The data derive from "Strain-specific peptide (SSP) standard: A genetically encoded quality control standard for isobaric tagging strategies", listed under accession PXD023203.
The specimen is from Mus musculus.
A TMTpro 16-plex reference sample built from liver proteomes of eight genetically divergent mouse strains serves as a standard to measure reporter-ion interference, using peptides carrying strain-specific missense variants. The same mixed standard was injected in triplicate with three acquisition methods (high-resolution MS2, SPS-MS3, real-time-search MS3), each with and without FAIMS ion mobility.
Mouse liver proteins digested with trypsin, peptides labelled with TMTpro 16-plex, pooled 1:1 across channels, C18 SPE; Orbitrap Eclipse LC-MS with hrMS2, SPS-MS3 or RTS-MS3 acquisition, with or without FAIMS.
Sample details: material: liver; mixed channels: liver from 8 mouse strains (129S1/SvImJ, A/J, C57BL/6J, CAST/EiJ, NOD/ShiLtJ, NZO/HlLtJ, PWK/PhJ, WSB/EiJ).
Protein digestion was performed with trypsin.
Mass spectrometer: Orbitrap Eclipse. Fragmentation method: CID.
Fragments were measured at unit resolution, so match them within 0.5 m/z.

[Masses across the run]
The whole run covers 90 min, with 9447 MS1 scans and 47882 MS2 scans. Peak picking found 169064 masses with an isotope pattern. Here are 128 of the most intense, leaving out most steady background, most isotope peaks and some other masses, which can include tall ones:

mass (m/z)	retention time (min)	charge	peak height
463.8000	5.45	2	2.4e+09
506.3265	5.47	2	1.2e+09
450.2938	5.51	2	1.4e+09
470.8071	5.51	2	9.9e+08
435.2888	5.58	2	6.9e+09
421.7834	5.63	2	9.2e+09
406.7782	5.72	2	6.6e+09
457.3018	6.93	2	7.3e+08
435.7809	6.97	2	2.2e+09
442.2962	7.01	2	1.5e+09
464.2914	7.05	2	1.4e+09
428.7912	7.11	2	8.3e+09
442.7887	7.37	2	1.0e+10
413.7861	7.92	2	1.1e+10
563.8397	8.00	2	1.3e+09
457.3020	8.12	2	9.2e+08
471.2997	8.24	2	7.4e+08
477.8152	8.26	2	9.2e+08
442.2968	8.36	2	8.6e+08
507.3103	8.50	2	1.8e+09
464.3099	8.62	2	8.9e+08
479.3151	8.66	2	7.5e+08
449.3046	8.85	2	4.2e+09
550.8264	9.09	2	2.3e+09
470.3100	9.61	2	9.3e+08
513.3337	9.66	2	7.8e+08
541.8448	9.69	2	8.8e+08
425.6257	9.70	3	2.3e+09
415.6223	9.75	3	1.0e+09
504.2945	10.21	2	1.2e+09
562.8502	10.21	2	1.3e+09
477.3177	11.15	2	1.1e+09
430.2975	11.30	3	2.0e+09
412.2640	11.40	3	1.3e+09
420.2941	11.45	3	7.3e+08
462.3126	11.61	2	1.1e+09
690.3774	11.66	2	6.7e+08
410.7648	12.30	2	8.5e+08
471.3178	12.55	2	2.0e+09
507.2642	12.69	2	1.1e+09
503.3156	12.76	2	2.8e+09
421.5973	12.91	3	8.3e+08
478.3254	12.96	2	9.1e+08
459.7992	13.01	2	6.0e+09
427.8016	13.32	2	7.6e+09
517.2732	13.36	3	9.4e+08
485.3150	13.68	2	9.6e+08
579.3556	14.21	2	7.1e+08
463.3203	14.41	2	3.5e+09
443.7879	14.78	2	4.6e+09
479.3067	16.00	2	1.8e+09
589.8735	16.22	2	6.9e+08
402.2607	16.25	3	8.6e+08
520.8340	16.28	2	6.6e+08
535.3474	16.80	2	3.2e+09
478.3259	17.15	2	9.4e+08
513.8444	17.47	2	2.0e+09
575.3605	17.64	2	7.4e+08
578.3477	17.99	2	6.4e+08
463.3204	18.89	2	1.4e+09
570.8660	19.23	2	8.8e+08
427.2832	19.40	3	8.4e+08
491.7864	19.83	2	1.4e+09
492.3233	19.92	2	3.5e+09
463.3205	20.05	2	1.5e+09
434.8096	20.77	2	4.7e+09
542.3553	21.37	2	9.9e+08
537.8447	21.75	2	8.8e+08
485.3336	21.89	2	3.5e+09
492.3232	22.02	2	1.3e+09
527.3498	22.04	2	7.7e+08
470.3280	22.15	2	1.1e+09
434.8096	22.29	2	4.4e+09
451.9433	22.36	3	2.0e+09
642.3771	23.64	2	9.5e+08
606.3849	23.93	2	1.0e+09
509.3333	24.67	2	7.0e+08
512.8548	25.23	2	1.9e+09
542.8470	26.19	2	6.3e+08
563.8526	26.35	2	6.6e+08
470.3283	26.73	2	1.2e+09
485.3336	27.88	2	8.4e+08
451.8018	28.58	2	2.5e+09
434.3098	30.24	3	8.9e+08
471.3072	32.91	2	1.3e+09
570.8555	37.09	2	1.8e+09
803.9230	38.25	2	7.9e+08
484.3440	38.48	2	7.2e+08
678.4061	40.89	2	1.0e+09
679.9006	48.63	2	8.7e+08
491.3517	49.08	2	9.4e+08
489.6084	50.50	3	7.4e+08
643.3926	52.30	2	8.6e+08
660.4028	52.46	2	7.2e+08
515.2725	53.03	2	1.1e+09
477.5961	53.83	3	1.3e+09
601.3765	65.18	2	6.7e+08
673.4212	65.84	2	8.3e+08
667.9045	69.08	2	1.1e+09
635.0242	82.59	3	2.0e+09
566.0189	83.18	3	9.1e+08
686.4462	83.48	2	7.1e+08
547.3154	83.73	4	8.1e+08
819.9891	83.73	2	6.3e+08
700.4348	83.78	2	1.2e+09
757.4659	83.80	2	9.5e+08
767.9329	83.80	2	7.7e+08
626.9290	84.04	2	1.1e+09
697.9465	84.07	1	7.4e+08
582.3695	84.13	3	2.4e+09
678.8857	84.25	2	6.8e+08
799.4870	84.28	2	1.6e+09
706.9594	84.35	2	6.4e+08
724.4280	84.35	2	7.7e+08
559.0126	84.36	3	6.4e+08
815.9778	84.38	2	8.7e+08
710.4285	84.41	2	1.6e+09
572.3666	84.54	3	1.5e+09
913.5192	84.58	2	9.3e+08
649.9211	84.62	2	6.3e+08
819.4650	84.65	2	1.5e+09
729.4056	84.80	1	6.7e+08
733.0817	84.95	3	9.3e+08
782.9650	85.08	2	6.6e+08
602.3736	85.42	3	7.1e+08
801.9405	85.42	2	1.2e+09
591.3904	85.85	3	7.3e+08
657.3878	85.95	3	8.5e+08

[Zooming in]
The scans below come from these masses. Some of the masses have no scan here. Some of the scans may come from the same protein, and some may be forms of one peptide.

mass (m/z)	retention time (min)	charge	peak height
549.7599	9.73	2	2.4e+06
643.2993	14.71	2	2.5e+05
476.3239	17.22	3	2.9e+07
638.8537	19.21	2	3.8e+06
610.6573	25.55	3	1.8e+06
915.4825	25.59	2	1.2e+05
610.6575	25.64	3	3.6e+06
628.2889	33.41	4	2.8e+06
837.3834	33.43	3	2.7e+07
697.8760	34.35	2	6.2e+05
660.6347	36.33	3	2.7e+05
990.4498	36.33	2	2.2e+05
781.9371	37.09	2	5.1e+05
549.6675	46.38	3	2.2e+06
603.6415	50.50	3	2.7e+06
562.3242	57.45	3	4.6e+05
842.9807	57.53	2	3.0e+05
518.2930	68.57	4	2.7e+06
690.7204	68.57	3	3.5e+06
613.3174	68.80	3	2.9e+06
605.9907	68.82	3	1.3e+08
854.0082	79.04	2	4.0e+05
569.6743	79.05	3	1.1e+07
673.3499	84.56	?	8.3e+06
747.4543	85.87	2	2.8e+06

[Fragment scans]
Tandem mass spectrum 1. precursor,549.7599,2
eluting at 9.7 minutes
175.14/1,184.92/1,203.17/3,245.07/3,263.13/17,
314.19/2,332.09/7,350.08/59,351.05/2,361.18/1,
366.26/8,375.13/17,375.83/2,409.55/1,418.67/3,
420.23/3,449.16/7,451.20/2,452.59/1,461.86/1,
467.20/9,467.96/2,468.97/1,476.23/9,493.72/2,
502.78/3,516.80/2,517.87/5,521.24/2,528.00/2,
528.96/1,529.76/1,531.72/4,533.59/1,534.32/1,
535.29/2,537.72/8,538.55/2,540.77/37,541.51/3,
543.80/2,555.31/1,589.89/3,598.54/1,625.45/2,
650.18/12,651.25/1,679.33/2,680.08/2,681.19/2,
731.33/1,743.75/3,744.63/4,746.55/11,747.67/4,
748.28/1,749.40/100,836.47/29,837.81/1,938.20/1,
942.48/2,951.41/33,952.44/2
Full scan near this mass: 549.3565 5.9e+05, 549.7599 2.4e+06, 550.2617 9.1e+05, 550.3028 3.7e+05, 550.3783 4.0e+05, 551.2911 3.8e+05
What each peak is: 263.13 (y2+) | 350.08 (y3+) | 449.16 (y4+) | 679.33 (y6+) | 420.23 (b1+) | 650.18 (b3+) | 749.40 (b4+) | 836.47 (b5+) | 951.41 (b6+) | 245.07 (y2-H2O+) | 332.09 (y3-H2O+) | 521.24 (a2+) | 540.77 (prec-H2O++) | 351.05 (y3+ isotope) | 651.25 (b3+ isotope) | 952.44 (b6+ isotope)
What it could be:
1. [+304.2071]-DETVSDE	95%

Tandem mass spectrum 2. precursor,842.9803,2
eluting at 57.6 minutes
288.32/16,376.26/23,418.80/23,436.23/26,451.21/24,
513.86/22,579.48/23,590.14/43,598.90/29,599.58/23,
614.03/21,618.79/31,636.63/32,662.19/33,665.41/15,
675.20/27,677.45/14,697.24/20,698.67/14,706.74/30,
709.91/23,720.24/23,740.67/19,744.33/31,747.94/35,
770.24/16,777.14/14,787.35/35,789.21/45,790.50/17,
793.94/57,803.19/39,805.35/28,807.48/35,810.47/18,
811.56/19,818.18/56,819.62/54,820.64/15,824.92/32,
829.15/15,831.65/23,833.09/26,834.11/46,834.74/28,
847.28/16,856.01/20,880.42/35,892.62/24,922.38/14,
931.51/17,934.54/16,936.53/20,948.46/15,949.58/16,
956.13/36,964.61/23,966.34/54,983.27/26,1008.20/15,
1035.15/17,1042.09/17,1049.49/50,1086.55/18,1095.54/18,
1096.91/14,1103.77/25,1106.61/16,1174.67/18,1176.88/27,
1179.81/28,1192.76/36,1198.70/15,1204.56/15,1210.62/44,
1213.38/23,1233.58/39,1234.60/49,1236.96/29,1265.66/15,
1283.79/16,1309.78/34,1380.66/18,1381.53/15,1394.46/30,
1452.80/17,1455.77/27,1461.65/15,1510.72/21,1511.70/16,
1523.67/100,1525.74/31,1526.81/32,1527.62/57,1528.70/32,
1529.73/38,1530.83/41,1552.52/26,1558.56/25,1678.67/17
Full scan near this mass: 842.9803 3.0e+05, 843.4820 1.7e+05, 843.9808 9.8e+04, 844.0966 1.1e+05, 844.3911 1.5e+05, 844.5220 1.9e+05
What each peak is: 451.21 (y1+) | 579.48 (y2+) | 880.42 (y5+) | 1095.54 (y7+) | 1210.62 (y8+) | 1309.78 (y9+) | 376.26 (b1+) | 677.45 (b4+) | 805.35 (b5+) | 936.53 (b6+) | 1049.49 (b7+) | 1106.61 (b8+) | 1234.60 (b9+) | 787.35 (b5-H2O+) | 834.11 (prec-H2O++)
What it could be:
1. [+304.2071]-AVS[+27.9949]SQMIGQK[+304.2071]	85%

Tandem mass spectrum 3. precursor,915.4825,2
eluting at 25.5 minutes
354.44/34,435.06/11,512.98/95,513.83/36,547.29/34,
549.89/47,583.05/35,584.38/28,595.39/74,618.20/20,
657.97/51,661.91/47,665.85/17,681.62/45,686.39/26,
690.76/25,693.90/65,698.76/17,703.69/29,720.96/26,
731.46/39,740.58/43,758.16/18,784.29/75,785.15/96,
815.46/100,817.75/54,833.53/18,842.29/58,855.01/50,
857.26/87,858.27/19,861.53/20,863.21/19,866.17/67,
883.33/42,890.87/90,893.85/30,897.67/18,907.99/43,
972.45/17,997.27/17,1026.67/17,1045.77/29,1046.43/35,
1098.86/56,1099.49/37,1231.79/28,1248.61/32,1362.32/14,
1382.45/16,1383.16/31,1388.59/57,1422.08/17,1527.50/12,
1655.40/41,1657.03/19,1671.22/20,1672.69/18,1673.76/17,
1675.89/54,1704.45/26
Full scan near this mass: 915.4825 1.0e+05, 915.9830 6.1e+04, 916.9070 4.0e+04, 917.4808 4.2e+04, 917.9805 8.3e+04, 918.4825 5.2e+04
What each peak is: 686.39 (y7+) | 785.15 (y8+) | 1099.49 (y11+) | 1388.59 (y14+) | 512.98 (b2+) | 584.38 (b3+) | 731.46 (b4+) | 842.29 (b5-NH3+) | 513.83 (b2+ isotope)
What it could be:
1. [+304.2071]-HAAFQADVSQGPAAR	99%

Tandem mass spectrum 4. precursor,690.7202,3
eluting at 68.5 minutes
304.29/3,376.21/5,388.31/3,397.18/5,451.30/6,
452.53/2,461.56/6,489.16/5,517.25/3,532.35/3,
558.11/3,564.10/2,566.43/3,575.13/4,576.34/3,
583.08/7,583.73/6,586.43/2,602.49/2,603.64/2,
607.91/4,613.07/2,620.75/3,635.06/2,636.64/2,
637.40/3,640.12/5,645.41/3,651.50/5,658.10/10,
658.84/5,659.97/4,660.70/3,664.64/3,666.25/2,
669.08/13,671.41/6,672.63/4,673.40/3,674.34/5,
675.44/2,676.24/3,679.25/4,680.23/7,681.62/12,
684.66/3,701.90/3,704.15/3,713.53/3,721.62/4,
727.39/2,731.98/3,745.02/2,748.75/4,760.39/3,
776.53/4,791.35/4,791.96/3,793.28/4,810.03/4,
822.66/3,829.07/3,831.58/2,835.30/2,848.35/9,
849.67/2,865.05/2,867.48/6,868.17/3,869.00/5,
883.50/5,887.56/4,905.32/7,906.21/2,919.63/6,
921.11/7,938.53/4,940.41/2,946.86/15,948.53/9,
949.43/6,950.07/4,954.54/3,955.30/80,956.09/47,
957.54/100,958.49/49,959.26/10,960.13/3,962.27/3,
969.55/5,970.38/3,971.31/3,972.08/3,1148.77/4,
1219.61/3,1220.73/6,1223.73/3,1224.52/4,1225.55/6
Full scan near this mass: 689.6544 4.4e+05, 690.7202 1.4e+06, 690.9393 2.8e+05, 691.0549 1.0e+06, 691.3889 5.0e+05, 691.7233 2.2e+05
What each peak is: 848.35 (y11++) | 376.21 (b1+) | 948.53 (b11++)
What it could be:
1. [+304.2071]-AISISENEEWK[+304.2071]R	90%

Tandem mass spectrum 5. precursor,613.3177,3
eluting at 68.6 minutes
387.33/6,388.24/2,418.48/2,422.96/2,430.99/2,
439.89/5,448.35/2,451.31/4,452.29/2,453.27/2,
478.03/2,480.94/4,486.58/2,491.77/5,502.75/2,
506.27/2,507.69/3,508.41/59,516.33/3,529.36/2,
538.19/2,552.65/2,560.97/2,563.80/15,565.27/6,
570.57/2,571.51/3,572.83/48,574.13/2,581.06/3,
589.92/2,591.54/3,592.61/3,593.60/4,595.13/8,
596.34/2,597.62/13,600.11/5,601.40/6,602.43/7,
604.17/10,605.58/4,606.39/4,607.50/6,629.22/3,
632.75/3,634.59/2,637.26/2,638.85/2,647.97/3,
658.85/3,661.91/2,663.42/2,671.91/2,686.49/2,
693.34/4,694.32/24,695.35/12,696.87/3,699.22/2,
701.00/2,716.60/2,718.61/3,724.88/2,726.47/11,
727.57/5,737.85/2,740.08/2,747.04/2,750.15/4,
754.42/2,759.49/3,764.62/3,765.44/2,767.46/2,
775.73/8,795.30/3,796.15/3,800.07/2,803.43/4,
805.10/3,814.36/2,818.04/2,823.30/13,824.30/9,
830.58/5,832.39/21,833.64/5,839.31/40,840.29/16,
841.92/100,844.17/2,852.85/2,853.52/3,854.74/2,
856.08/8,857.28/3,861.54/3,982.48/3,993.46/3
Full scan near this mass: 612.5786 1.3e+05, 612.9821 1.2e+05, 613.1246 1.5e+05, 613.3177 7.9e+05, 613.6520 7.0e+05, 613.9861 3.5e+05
What each peak is: 387.33 (y3+) | 516.33 (y4+) | 993.46 (y9+) | 572.83 (y10++) | 565.27 (b2+) | 694.32 (b3+) | 982.48 (b5+) | 597.62 (b8++) | 726.47 (b10++) | 832.39 (b12++) | 839.31 (y8-NH3+) | 563.80 (y10-H2O++) | 823.30 (b12-H2O++) | 388.24 (y3+ isotope) | 695.35 (b3+ isotope) | 840.29 (y8-NH3+ isotope)
What it could be:
1. [+304.2071]-FLEEHPGGEEVLR + a sodium ion in place of a proton (+21.982 Da) (site open)	90%

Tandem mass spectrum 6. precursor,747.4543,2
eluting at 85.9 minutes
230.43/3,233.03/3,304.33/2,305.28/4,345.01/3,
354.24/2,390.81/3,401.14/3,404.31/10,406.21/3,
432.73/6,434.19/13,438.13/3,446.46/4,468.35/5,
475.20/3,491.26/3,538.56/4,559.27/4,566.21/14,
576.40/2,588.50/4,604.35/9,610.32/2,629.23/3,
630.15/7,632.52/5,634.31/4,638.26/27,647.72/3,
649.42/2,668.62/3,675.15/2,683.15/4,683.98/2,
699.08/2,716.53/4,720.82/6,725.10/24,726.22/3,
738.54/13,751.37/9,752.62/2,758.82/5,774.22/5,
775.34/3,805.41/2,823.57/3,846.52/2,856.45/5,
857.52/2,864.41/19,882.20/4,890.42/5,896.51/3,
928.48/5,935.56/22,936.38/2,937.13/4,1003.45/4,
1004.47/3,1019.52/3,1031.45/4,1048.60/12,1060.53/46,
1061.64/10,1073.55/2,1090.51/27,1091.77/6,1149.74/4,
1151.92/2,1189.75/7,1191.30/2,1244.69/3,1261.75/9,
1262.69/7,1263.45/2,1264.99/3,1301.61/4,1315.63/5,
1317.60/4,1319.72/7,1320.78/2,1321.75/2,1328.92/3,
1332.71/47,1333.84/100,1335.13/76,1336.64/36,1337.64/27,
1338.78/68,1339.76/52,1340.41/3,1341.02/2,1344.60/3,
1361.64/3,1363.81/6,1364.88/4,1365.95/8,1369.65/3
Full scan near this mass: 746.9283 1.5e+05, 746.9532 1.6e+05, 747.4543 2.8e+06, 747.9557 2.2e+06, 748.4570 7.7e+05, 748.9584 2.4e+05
What each peak is: 559.27 (y5+) | 856.45 (y8+) | 1060.53 (y10+) | 434.19 (b1+) | 491.26 (b2+) | 638.26 (b3+) | 751.37 (b4+) | 864.41 (b5+) | 935.56 (b6+) | 1048.60 (b7+) | 1149.74 (b8+) | 1319.72 (b10+) | 846.52 (b5-H2O+) | 1244.69 (b9-H2O+) | 406.21 (a1+) | 610.32 (a3+) | 738.54 (prec-H2O++) | 857.52 (y8+ isotope) | 936.38 (b6+ isotope) | 1061.64 (y10+ isotope) | 1320.78 (b10+ isotope)
What it could be:
1. [+304.2071]-EGFLLALTLGR	99%

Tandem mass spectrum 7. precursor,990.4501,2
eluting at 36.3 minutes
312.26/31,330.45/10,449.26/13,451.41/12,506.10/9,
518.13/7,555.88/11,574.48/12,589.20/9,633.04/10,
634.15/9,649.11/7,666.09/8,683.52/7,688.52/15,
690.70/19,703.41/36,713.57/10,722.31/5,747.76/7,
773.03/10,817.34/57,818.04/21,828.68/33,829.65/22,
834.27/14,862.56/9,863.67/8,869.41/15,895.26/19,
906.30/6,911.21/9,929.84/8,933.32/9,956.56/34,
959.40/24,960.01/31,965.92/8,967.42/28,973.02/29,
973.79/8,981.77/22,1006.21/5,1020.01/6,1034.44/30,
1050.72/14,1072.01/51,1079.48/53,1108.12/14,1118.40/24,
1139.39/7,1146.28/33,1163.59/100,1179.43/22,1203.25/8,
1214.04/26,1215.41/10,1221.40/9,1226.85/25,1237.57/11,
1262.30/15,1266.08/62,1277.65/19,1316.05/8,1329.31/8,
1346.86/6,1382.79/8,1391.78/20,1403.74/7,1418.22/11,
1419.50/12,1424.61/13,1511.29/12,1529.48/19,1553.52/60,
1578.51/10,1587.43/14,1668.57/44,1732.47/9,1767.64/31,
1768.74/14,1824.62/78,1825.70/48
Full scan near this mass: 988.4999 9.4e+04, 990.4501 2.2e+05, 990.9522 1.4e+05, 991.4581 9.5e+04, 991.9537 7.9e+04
What each peak is: 312.26 (y3+) | 703.41 (y6+) | 817.34 (y7+) | 1118.40 (y10+) | 862.56 (b6+) | 933.32 (b7+) | 1034.44 (b8+) | 1163.59 (b9+) | 1277.65 (b10+) | 1424.61 (b11+) | 1553.52 (b12+) | 1668.57 (b13+) | 1767.64 (b14+) | 1824.62 (b15+) | 1215.41 (y11-H2O+) | 1529.48 (y15-NH3+) | 834.27 (a6+) | 1768.74 (b14+ isotope) | 1825.70 (b15+ isotope)
What it could be:
1. [+304.2071]-EQAGGDATENFEDVGH	99%

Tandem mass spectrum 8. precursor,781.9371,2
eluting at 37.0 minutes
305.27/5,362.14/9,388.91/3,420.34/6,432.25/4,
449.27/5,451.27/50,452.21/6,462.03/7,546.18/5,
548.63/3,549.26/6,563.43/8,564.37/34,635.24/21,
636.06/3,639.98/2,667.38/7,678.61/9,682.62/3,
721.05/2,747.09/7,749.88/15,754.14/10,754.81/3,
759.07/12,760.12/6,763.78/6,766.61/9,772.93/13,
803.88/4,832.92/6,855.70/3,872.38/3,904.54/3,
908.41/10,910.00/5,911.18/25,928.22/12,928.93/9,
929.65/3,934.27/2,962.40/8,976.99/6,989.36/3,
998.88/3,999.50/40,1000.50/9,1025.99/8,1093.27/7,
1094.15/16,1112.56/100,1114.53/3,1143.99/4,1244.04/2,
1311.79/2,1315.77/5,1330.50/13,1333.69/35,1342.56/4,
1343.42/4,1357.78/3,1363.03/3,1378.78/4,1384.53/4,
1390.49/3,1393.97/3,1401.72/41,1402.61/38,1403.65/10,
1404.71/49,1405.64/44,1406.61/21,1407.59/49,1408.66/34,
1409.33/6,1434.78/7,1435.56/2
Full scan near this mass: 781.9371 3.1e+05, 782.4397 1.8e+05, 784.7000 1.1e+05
What each peak is: 451.27 (y1+) | 564.37 (y2+) | 635.24 (y3+) | 1114.53 (y7+) | 362.14 (b1+) | 449.27 (b2+) | 928.22 (b6+) | 999.50 (b7+) | 1112.56 (b8+) | 911.18 (b6-NH3+) | 772.93 (prec-H2O++) | 452.21 (y1+ isotope) | 636.06 (y3+ isotope) | 1000.50 (b7+ isotope)
What it could be:
1. [+304.2071]-GSSNS[+27.9949]YAIK[+304.2071]	60%
2. [+304.2071]-GSS[+27.9949]NSYAIK[+304.2071]	20%

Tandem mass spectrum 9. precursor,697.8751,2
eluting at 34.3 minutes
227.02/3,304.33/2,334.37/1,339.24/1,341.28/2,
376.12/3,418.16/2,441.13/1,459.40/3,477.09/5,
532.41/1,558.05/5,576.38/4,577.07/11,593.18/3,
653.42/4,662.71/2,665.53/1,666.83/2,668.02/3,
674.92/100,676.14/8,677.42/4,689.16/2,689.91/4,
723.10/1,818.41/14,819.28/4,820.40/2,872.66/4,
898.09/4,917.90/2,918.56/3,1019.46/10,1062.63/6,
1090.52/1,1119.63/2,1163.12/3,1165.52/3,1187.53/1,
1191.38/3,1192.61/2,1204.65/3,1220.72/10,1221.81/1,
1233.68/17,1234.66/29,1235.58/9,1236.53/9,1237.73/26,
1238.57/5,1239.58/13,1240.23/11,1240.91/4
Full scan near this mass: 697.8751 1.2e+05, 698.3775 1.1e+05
What each peak is: 577.07 (y5+) | 918.56 (y8+) | 1019.46 (y9+) | 376.12 (b1+) | 477.09 (b2+) | 576.38 (b3+) | 818.41 (b5+) | 1062.63 (b7+) | 1119.63 (b8+) | 1220.72 (b9+) | 459.40 (b2-H2O+) | 1221.81 (b9+ isotope)
What it could be:
1. [+304.2071]-ATVLES[+27.9949]EGTR	85%

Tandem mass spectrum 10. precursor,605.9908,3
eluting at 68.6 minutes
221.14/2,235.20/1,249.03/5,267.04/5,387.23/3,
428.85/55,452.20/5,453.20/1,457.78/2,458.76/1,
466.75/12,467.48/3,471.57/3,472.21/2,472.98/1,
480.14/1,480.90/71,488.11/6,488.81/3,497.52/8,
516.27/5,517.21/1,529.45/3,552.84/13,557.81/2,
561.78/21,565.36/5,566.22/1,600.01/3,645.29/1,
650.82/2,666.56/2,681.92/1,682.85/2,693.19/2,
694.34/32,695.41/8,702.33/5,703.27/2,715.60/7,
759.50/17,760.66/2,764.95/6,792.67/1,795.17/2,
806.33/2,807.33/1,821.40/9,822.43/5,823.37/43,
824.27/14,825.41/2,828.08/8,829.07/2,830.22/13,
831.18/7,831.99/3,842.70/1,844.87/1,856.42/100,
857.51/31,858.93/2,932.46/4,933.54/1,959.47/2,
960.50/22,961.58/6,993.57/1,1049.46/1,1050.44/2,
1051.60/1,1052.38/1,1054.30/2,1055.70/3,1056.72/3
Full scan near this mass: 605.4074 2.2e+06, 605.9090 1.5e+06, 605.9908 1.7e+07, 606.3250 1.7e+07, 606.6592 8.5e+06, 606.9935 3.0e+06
Against scan 5, the neutral mass is about 21.98 Da lighter. Shared peaks include that scan's b2+, b3+, y3+ and y4+. Moved by the same mass, divided by the ion's charge: scan 5's b5+ to 960.50, b12++ to 821.40, y10++ to 561.78.
What each peak is: 387.23 (y3+) | 516.27 (y4+) | 702.33 (y6+) | 759.50 (y7+) | 856.42 (y8+) | 428.85 (y8++) | 561.78 (y10++) | 452.20 (b1+) | 565.36 (b2+) | 694.34 (b3+) | 823.37 (b4+) | 960.50 (b5+) | 480.90 (b5++) | 529.45 (b6++) | 557.81 (b7++) | 650.82 (b9++) | 764.95 (b11++) | 821.40 (b12++) | 552.84 (y10-H2O++) | 932.46 (a5+) | 453.20 (b1+ isotope) | 517.21 (y4+ isotope) | 566.22 (b2+ isotope) | 695.41 (b3+ isotope) | 703.27 (y6+ isotope) | 760.66 (y7+ isotope) | 824.27 (b4+ isotope) | 857.51 (y8+ isotope) | 961.58 (b5+ isotope)
What it could be:
1. [+304.2071]-FLEEHPGGEEVLR	99%

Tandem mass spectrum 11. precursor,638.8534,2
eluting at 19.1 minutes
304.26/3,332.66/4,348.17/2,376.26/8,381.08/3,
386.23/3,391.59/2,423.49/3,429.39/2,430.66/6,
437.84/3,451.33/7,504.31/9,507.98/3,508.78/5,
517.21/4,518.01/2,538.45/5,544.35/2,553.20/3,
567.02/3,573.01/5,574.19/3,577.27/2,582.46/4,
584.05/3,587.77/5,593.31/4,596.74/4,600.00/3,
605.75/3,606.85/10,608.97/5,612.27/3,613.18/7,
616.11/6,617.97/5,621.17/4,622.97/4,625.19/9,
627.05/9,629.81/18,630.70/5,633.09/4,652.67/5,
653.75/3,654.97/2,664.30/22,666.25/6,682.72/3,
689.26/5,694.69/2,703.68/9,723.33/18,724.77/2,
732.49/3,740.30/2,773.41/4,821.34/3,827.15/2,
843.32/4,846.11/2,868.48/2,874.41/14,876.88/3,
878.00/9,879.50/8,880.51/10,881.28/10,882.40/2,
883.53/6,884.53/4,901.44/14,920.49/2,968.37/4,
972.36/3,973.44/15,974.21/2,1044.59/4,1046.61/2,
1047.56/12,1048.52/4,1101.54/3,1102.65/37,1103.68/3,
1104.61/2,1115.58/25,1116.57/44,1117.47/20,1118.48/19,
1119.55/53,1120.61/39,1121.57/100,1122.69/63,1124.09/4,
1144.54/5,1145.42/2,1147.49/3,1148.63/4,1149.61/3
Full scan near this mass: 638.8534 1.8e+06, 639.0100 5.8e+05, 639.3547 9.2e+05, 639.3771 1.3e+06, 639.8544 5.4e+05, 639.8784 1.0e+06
What each peak is: 304.26 (y2+) | 773.41 (y6+) | 901.44 (y7+) | 376.26 (b1+) | 504.31 (b2+) | 664.30 (b3+) | 874.41 (b5+) | 973.44 (b6+) | 1102.65 (b7+) | 386.23 (y3-NH3+) | 348.17 (a1+) | 629.81 (prec-H2O++) | 1103.68 (b7+ isotope)
What it could be:
1. [+304.2071]-AQC[+57.0215]PIVER	98%

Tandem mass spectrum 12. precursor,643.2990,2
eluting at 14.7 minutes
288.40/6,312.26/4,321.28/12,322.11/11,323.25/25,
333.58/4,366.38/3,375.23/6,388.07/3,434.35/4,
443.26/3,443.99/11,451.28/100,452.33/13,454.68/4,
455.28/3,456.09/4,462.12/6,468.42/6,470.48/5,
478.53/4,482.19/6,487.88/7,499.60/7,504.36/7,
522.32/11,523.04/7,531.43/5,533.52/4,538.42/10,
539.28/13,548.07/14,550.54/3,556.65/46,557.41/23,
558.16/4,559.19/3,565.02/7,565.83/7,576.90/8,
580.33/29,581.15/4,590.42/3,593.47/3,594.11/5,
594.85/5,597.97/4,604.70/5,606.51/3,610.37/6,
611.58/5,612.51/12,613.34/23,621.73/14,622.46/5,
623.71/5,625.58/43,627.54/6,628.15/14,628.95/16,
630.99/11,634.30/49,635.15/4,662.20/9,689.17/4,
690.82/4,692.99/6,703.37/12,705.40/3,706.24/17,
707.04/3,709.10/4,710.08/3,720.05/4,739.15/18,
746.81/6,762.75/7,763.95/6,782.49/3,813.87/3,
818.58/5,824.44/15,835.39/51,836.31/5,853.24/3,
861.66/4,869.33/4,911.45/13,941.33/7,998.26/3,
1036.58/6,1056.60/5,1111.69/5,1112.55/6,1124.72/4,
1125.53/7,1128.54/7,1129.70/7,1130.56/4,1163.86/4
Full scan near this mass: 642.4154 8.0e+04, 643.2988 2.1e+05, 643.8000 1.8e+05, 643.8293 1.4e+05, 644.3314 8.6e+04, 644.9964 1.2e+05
What each peak is: 451.28 (y1+) | 580.33 (y2+) | 824.44 (y4+) | 911.45 (y5+) | 1112.55 (y7+) | 556.65 (y7++) | 375.23 (b3+) | 462.12 (b4+) | 706.24 (b6+) | 835.39 (b7+) | 689.17 (b6-NH3+) | 634.30 (prec-H2O++) | 452.33 (y1+ isotope) | 581.15 (y2+ isotope) | 707.04 (b6+ isotope) | 836.31 (b7+ isotope)
What it could be:
1. [+42.0106]-MNSSDEEK[+304.2071]	99%

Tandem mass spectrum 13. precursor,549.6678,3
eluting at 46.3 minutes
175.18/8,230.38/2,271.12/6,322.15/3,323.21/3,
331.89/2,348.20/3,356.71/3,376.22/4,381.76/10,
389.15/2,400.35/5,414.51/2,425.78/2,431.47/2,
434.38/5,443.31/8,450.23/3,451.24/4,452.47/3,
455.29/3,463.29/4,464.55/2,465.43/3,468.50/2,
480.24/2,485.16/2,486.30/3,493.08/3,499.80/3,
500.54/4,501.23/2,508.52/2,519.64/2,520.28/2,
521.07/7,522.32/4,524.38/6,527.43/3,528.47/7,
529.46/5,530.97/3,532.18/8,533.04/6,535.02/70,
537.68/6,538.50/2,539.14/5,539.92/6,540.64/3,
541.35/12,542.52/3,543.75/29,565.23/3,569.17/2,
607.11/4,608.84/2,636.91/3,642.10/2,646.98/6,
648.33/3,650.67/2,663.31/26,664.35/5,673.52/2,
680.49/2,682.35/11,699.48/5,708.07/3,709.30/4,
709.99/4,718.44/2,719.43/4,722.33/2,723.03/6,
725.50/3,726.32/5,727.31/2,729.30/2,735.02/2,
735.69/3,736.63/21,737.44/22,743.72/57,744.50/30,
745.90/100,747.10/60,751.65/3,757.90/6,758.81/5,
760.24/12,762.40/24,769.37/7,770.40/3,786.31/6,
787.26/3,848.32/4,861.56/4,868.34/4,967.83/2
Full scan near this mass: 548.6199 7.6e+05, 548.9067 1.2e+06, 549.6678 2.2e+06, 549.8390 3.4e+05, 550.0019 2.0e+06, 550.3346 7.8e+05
What each peak is: 175.18 (y1+) | 541.35 (y4+) | 699.48 (y6+) | 443.31 (y8++) | 376.22 (b1+) | 463.29 (b2+) | 663.31 (b4+) | 762.40 (b5+) | 381.76 (b5++) | 861.56 (b6+) | 737.44 (b12++) | 682.35 (y6-NH3+) | 543.75 (prec-H2O+++) | 542.52 (y4+ isotope) | 664.35 (b4+ isotope)
What it could be:
1. [+304.2071]-ASSIVVSGTPIRR	99%

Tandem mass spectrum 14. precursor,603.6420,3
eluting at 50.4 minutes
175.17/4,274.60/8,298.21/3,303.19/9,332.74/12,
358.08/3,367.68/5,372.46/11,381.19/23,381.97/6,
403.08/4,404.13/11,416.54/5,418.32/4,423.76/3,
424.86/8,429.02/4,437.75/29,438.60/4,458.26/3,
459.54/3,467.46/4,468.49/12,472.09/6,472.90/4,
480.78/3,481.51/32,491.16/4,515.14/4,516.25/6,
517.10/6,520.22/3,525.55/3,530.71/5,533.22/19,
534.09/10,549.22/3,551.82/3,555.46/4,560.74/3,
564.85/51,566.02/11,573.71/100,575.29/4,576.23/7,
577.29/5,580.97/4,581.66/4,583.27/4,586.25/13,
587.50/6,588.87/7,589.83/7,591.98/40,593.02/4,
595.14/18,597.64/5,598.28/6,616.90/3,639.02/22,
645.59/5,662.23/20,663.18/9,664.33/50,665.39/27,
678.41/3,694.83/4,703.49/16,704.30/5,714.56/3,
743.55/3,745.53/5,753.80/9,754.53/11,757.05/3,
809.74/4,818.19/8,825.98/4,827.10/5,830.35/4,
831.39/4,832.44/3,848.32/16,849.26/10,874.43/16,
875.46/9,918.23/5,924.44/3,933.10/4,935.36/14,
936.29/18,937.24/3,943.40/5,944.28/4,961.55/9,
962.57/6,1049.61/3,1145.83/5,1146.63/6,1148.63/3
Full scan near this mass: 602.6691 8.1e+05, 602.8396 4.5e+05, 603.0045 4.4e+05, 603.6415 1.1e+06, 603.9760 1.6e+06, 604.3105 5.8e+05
What each peak is: 303.19 (y2+) | 404.13 (y3+) | 533.22 (y4+) | 662.23 (y5+) | 848.32 (y6+) | 424.86 (y6++) | 935.36 (y7+) | 468.49 (y7++) | 573.71 (y9++) | 520.22 (b2+) | 664.33 (b4+) | 332.74 (b4++) | 381.19 (b5++) | 874.43 (b6+) | 437.75 (b6++) | 961.55 (b7+) | 481.51 (b7++) | 639.02 (b9++) | 703.49 (b10++) | 753.80 (b11++) | 663.18 (y5+ isotope) | 665.39 (b4+ isotope) | 849.26 (y6+ isotope) | 875.46 (b6+ isotope) | 962.57 (b7+ isotope)
What it could be:
1. [+304.2071]-SQGSPLSWEETQR	99%

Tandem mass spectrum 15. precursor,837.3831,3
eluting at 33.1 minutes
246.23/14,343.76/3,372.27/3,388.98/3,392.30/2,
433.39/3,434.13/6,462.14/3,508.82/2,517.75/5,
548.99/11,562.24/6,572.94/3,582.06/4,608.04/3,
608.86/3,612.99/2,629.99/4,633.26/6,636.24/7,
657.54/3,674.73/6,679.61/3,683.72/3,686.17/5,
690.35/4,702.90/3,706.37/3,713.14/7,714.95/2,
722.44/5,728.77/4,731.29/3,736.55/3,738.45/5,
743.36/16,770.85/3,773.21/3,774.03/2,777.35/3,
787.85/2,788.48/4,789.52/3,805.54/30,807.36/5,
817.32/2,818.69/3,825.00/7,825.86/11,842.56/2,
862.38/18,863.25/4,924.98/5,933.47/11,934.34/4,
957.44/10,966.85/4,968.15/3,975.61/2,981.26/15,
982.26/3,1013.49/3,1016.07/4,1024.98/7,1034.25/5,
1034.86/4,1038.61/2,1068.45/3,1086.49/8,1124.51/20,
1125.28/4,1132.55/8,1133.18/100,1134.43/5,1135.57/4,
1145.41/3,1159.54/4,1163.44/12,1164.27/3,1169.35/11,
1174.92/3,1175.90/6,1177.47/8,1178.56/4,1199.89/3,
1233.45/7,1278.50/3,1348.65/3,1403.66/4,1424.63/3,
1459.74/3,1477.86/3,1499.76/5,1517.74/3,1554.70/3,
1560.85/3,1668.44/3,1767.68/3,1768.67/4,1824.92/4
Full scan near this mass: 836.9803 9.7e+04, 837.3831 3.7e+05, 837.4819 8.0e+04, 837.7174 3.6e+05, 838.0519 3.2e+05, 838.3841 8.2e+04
Relative to scan 7, this peptide measures about 530.24 Da heavier. Shared peaks include that scan's b6+, b7+, b9+, b11+, b14+ and b15+. Shifted by that mass: scan 7's y6+ to 1233.45 (y11+ here).
What each peak is: 246.23 (y2+) | 462.14 (y4+) | 548.99 (y5+) | 686.17 (y6+) | 743.36 (y7+) | 957.44 (y9+) | 1086.49 (y10+) | 1233.45 (y11+) | 825.00 (y15++) | 434.13 (b1+) | 562.24 (b2+) | 633.26 (b3+) | 690.35 (b4+) | 862.38 (b6+) | 933.47 (b7+) | 1163.44 (b9+) | 1424.63 (b11+) | 777.35 (b12++) | 1767.68 (b14+) | 1824.92 (b15+) | 981.26 (b16++) | 1024.98 (b17++) | 1133.18 (b19++) | 825.86 (b13-H2O++) | 863.25 (b6+ isotope) | 934.34 (b7+ isotope) | 1164.27 (b9+ isotope)
What it could be:
1. [+304.2071]-EQAGGDATENFEDVGHSTDAR	99%

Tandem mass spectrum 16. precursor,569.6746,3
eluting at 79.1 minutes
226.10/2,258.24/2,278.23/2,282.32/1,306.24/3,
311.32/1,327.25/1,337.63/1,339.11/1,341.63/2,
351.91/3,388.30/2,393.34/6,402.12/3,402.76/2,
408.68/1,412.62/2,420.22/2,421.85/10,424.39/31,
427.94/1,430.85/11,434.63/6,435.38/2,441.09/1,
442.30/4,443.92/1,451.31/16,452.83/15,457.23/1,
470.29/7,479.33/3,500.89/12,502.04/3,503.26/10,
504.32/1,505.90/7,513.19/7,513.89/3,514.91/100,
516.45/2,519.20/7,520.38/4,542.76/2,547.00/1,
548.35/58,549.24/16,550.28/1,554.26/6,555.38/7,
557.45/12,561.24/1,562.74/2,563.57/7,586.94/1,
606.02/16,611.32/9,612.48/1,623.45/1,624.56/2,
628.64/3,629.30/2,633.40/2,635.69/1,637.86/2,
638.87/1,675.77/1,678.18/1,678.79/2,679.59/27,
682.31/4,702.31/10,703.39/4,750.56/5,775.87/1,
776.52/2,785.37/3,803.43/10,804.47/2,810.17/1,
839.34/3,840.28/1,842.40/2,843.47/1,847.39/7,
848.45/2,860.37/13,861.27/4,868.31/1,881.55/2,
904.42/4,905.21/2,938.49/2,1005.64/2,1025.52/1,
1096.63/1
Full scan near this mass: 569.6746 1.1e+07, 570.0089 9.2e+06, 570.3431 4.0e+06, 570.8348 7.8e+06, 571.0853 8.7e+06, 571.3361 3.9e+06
What each peak is: 451.31 (y1+) | 679.59 (y3+) | 750.56 (y4+) | 847.39 (y5+) | 424.39 (y5++) | 904.42 (y6+) | 452.83 (y6++) | 503.26 (y7++) | 633.40 (y9++) | 442.30 (b1+) | 555.38 (b2+) | 278.23 (b2++) | 702.31 (b3+) | 803.43 (b4+) | 860.37 (b5+) | 430.85 (b5++) | 479.33 (b6++) | 514.91 (b7++) | 548.35 (y2-H2O+) | 785.37 (b4-H2O+) | 842.40 (b5-H2O+) | 421.85 (b5-H2O++) | 549.24 (y2-H2O+ isotope) | 703.39 (b3+ isotope) | 804.47 (b4+ isotope) | 843.47 (b5-H2O+ isotope) | 848.45 (y5+ isotope) | 861.27 (b5+ isotope)
What it could be:
1. [+304.2071]-HLFTGPALS[+27.9949]K[+304.2071]	85%

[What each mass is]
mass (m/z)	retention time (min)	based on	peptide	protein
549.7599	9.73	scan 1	[+304.2071]-DETVSDE	Cyp3a13
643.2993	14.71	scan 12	[+42.0106]-MNSSDEEK[+304.2071]	Shtn1
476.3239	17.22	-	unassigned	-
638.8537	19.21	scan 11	[+304.2071]-AQC[+57.0215]PIVER	Rps5
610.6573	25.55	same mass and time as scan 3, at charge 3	[+304.2071]-HAAFQADVSQGPAAR	Hsd17b8
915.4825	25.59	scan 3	[+304.2071]-HAAFQADVSQGPAAR	Hsd17b8
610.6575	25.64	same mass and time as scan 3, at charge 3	[+304.2071]-HAAFQADVSQGPAAR	Hsd17b8
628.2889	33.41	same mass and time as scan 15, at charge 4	[+304.2071]-EQAGGDATENFEDVGHSTDAR	Cyb5a
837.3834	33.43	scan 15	[+304.2071]-EQAGGDATENFEDVGHSTDAR	Cyb5a
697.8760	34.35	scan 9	[+304.2071]-ATVLES[+27.9949]EGTR	Stoml2
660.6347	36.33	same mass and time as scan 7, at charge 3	[+304.2071]-EQAGGDATENFEDVGH	Cyb5a
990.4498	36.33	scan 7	[+304.2071]-EQAGGDATENFEDVGH	Cyb5a
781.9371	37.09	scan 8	[+304.2071]-GSSNS[+27.9949]YAIK[+304.2071] (uncertain)	Rps5, if the peptide is right
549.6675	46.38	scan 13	[+304.2071]-ASSIVVSGTPIRR	Fah
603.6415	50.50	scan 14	[+304.2071]-SQGSPLSWEETQR	Gclc
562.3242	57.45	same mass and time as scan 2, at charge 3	[+304.2071]-AVS[+27.9949]SQMIGQK[+304.2071]	Sucla2
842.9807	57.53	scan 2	[+304.2071]-AVS[+27.9949]SQMIGQK[+304.2071]	Sucla2
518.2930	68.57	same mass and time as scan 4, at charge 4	[+304.2071]-AISISENEEWK[+304.2071]R	Cyp3a13
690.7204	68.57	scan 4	[+304.2071]-AISISENEEWK[+304.2071]R	Cyp3a13
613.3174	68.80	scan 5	[+304.2071]-FLEEHPGGEEVLR and a sodium ion in place of a proton (+21.982 Da), position not fixed by the fragments	Cyb5a
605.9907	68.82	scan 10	[+304.2071]-FLEEHPGGEEVLR	Cyb5a
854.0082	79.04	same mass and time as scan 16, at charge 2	[+304.2071]-HLFTGPALS[+27.9949]K[+304.2071]	Fah
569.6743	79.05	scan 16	[+304.2071]-HLFTGPALS[+27.9949]K[+304.2071]	Fah
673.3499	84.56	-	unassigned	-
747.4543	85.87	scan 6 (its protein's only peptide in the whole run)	[+304.2071]-EGFLLALTLGR	Nagk (rests on one peptide)

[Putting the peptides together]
- Scans 1 and 4: 2 peptides of Cytochrome P450 3A13 (Cyp3a13, Q64464). These scans cover residues 117-128 and 497-503 of its 503 residues.
- Scans 5, 7, 10 and 15: 3 peptides of Cytochrome b5 (Cyb5a, P56395). These scans cover residues 40-73 of its 134 residues.
- Scans 13 and 16: 2 peptides of Fumarylacetoacetase (Fah, P35505). These scans cover residues 48-57 and 163-175 of its 419 residues.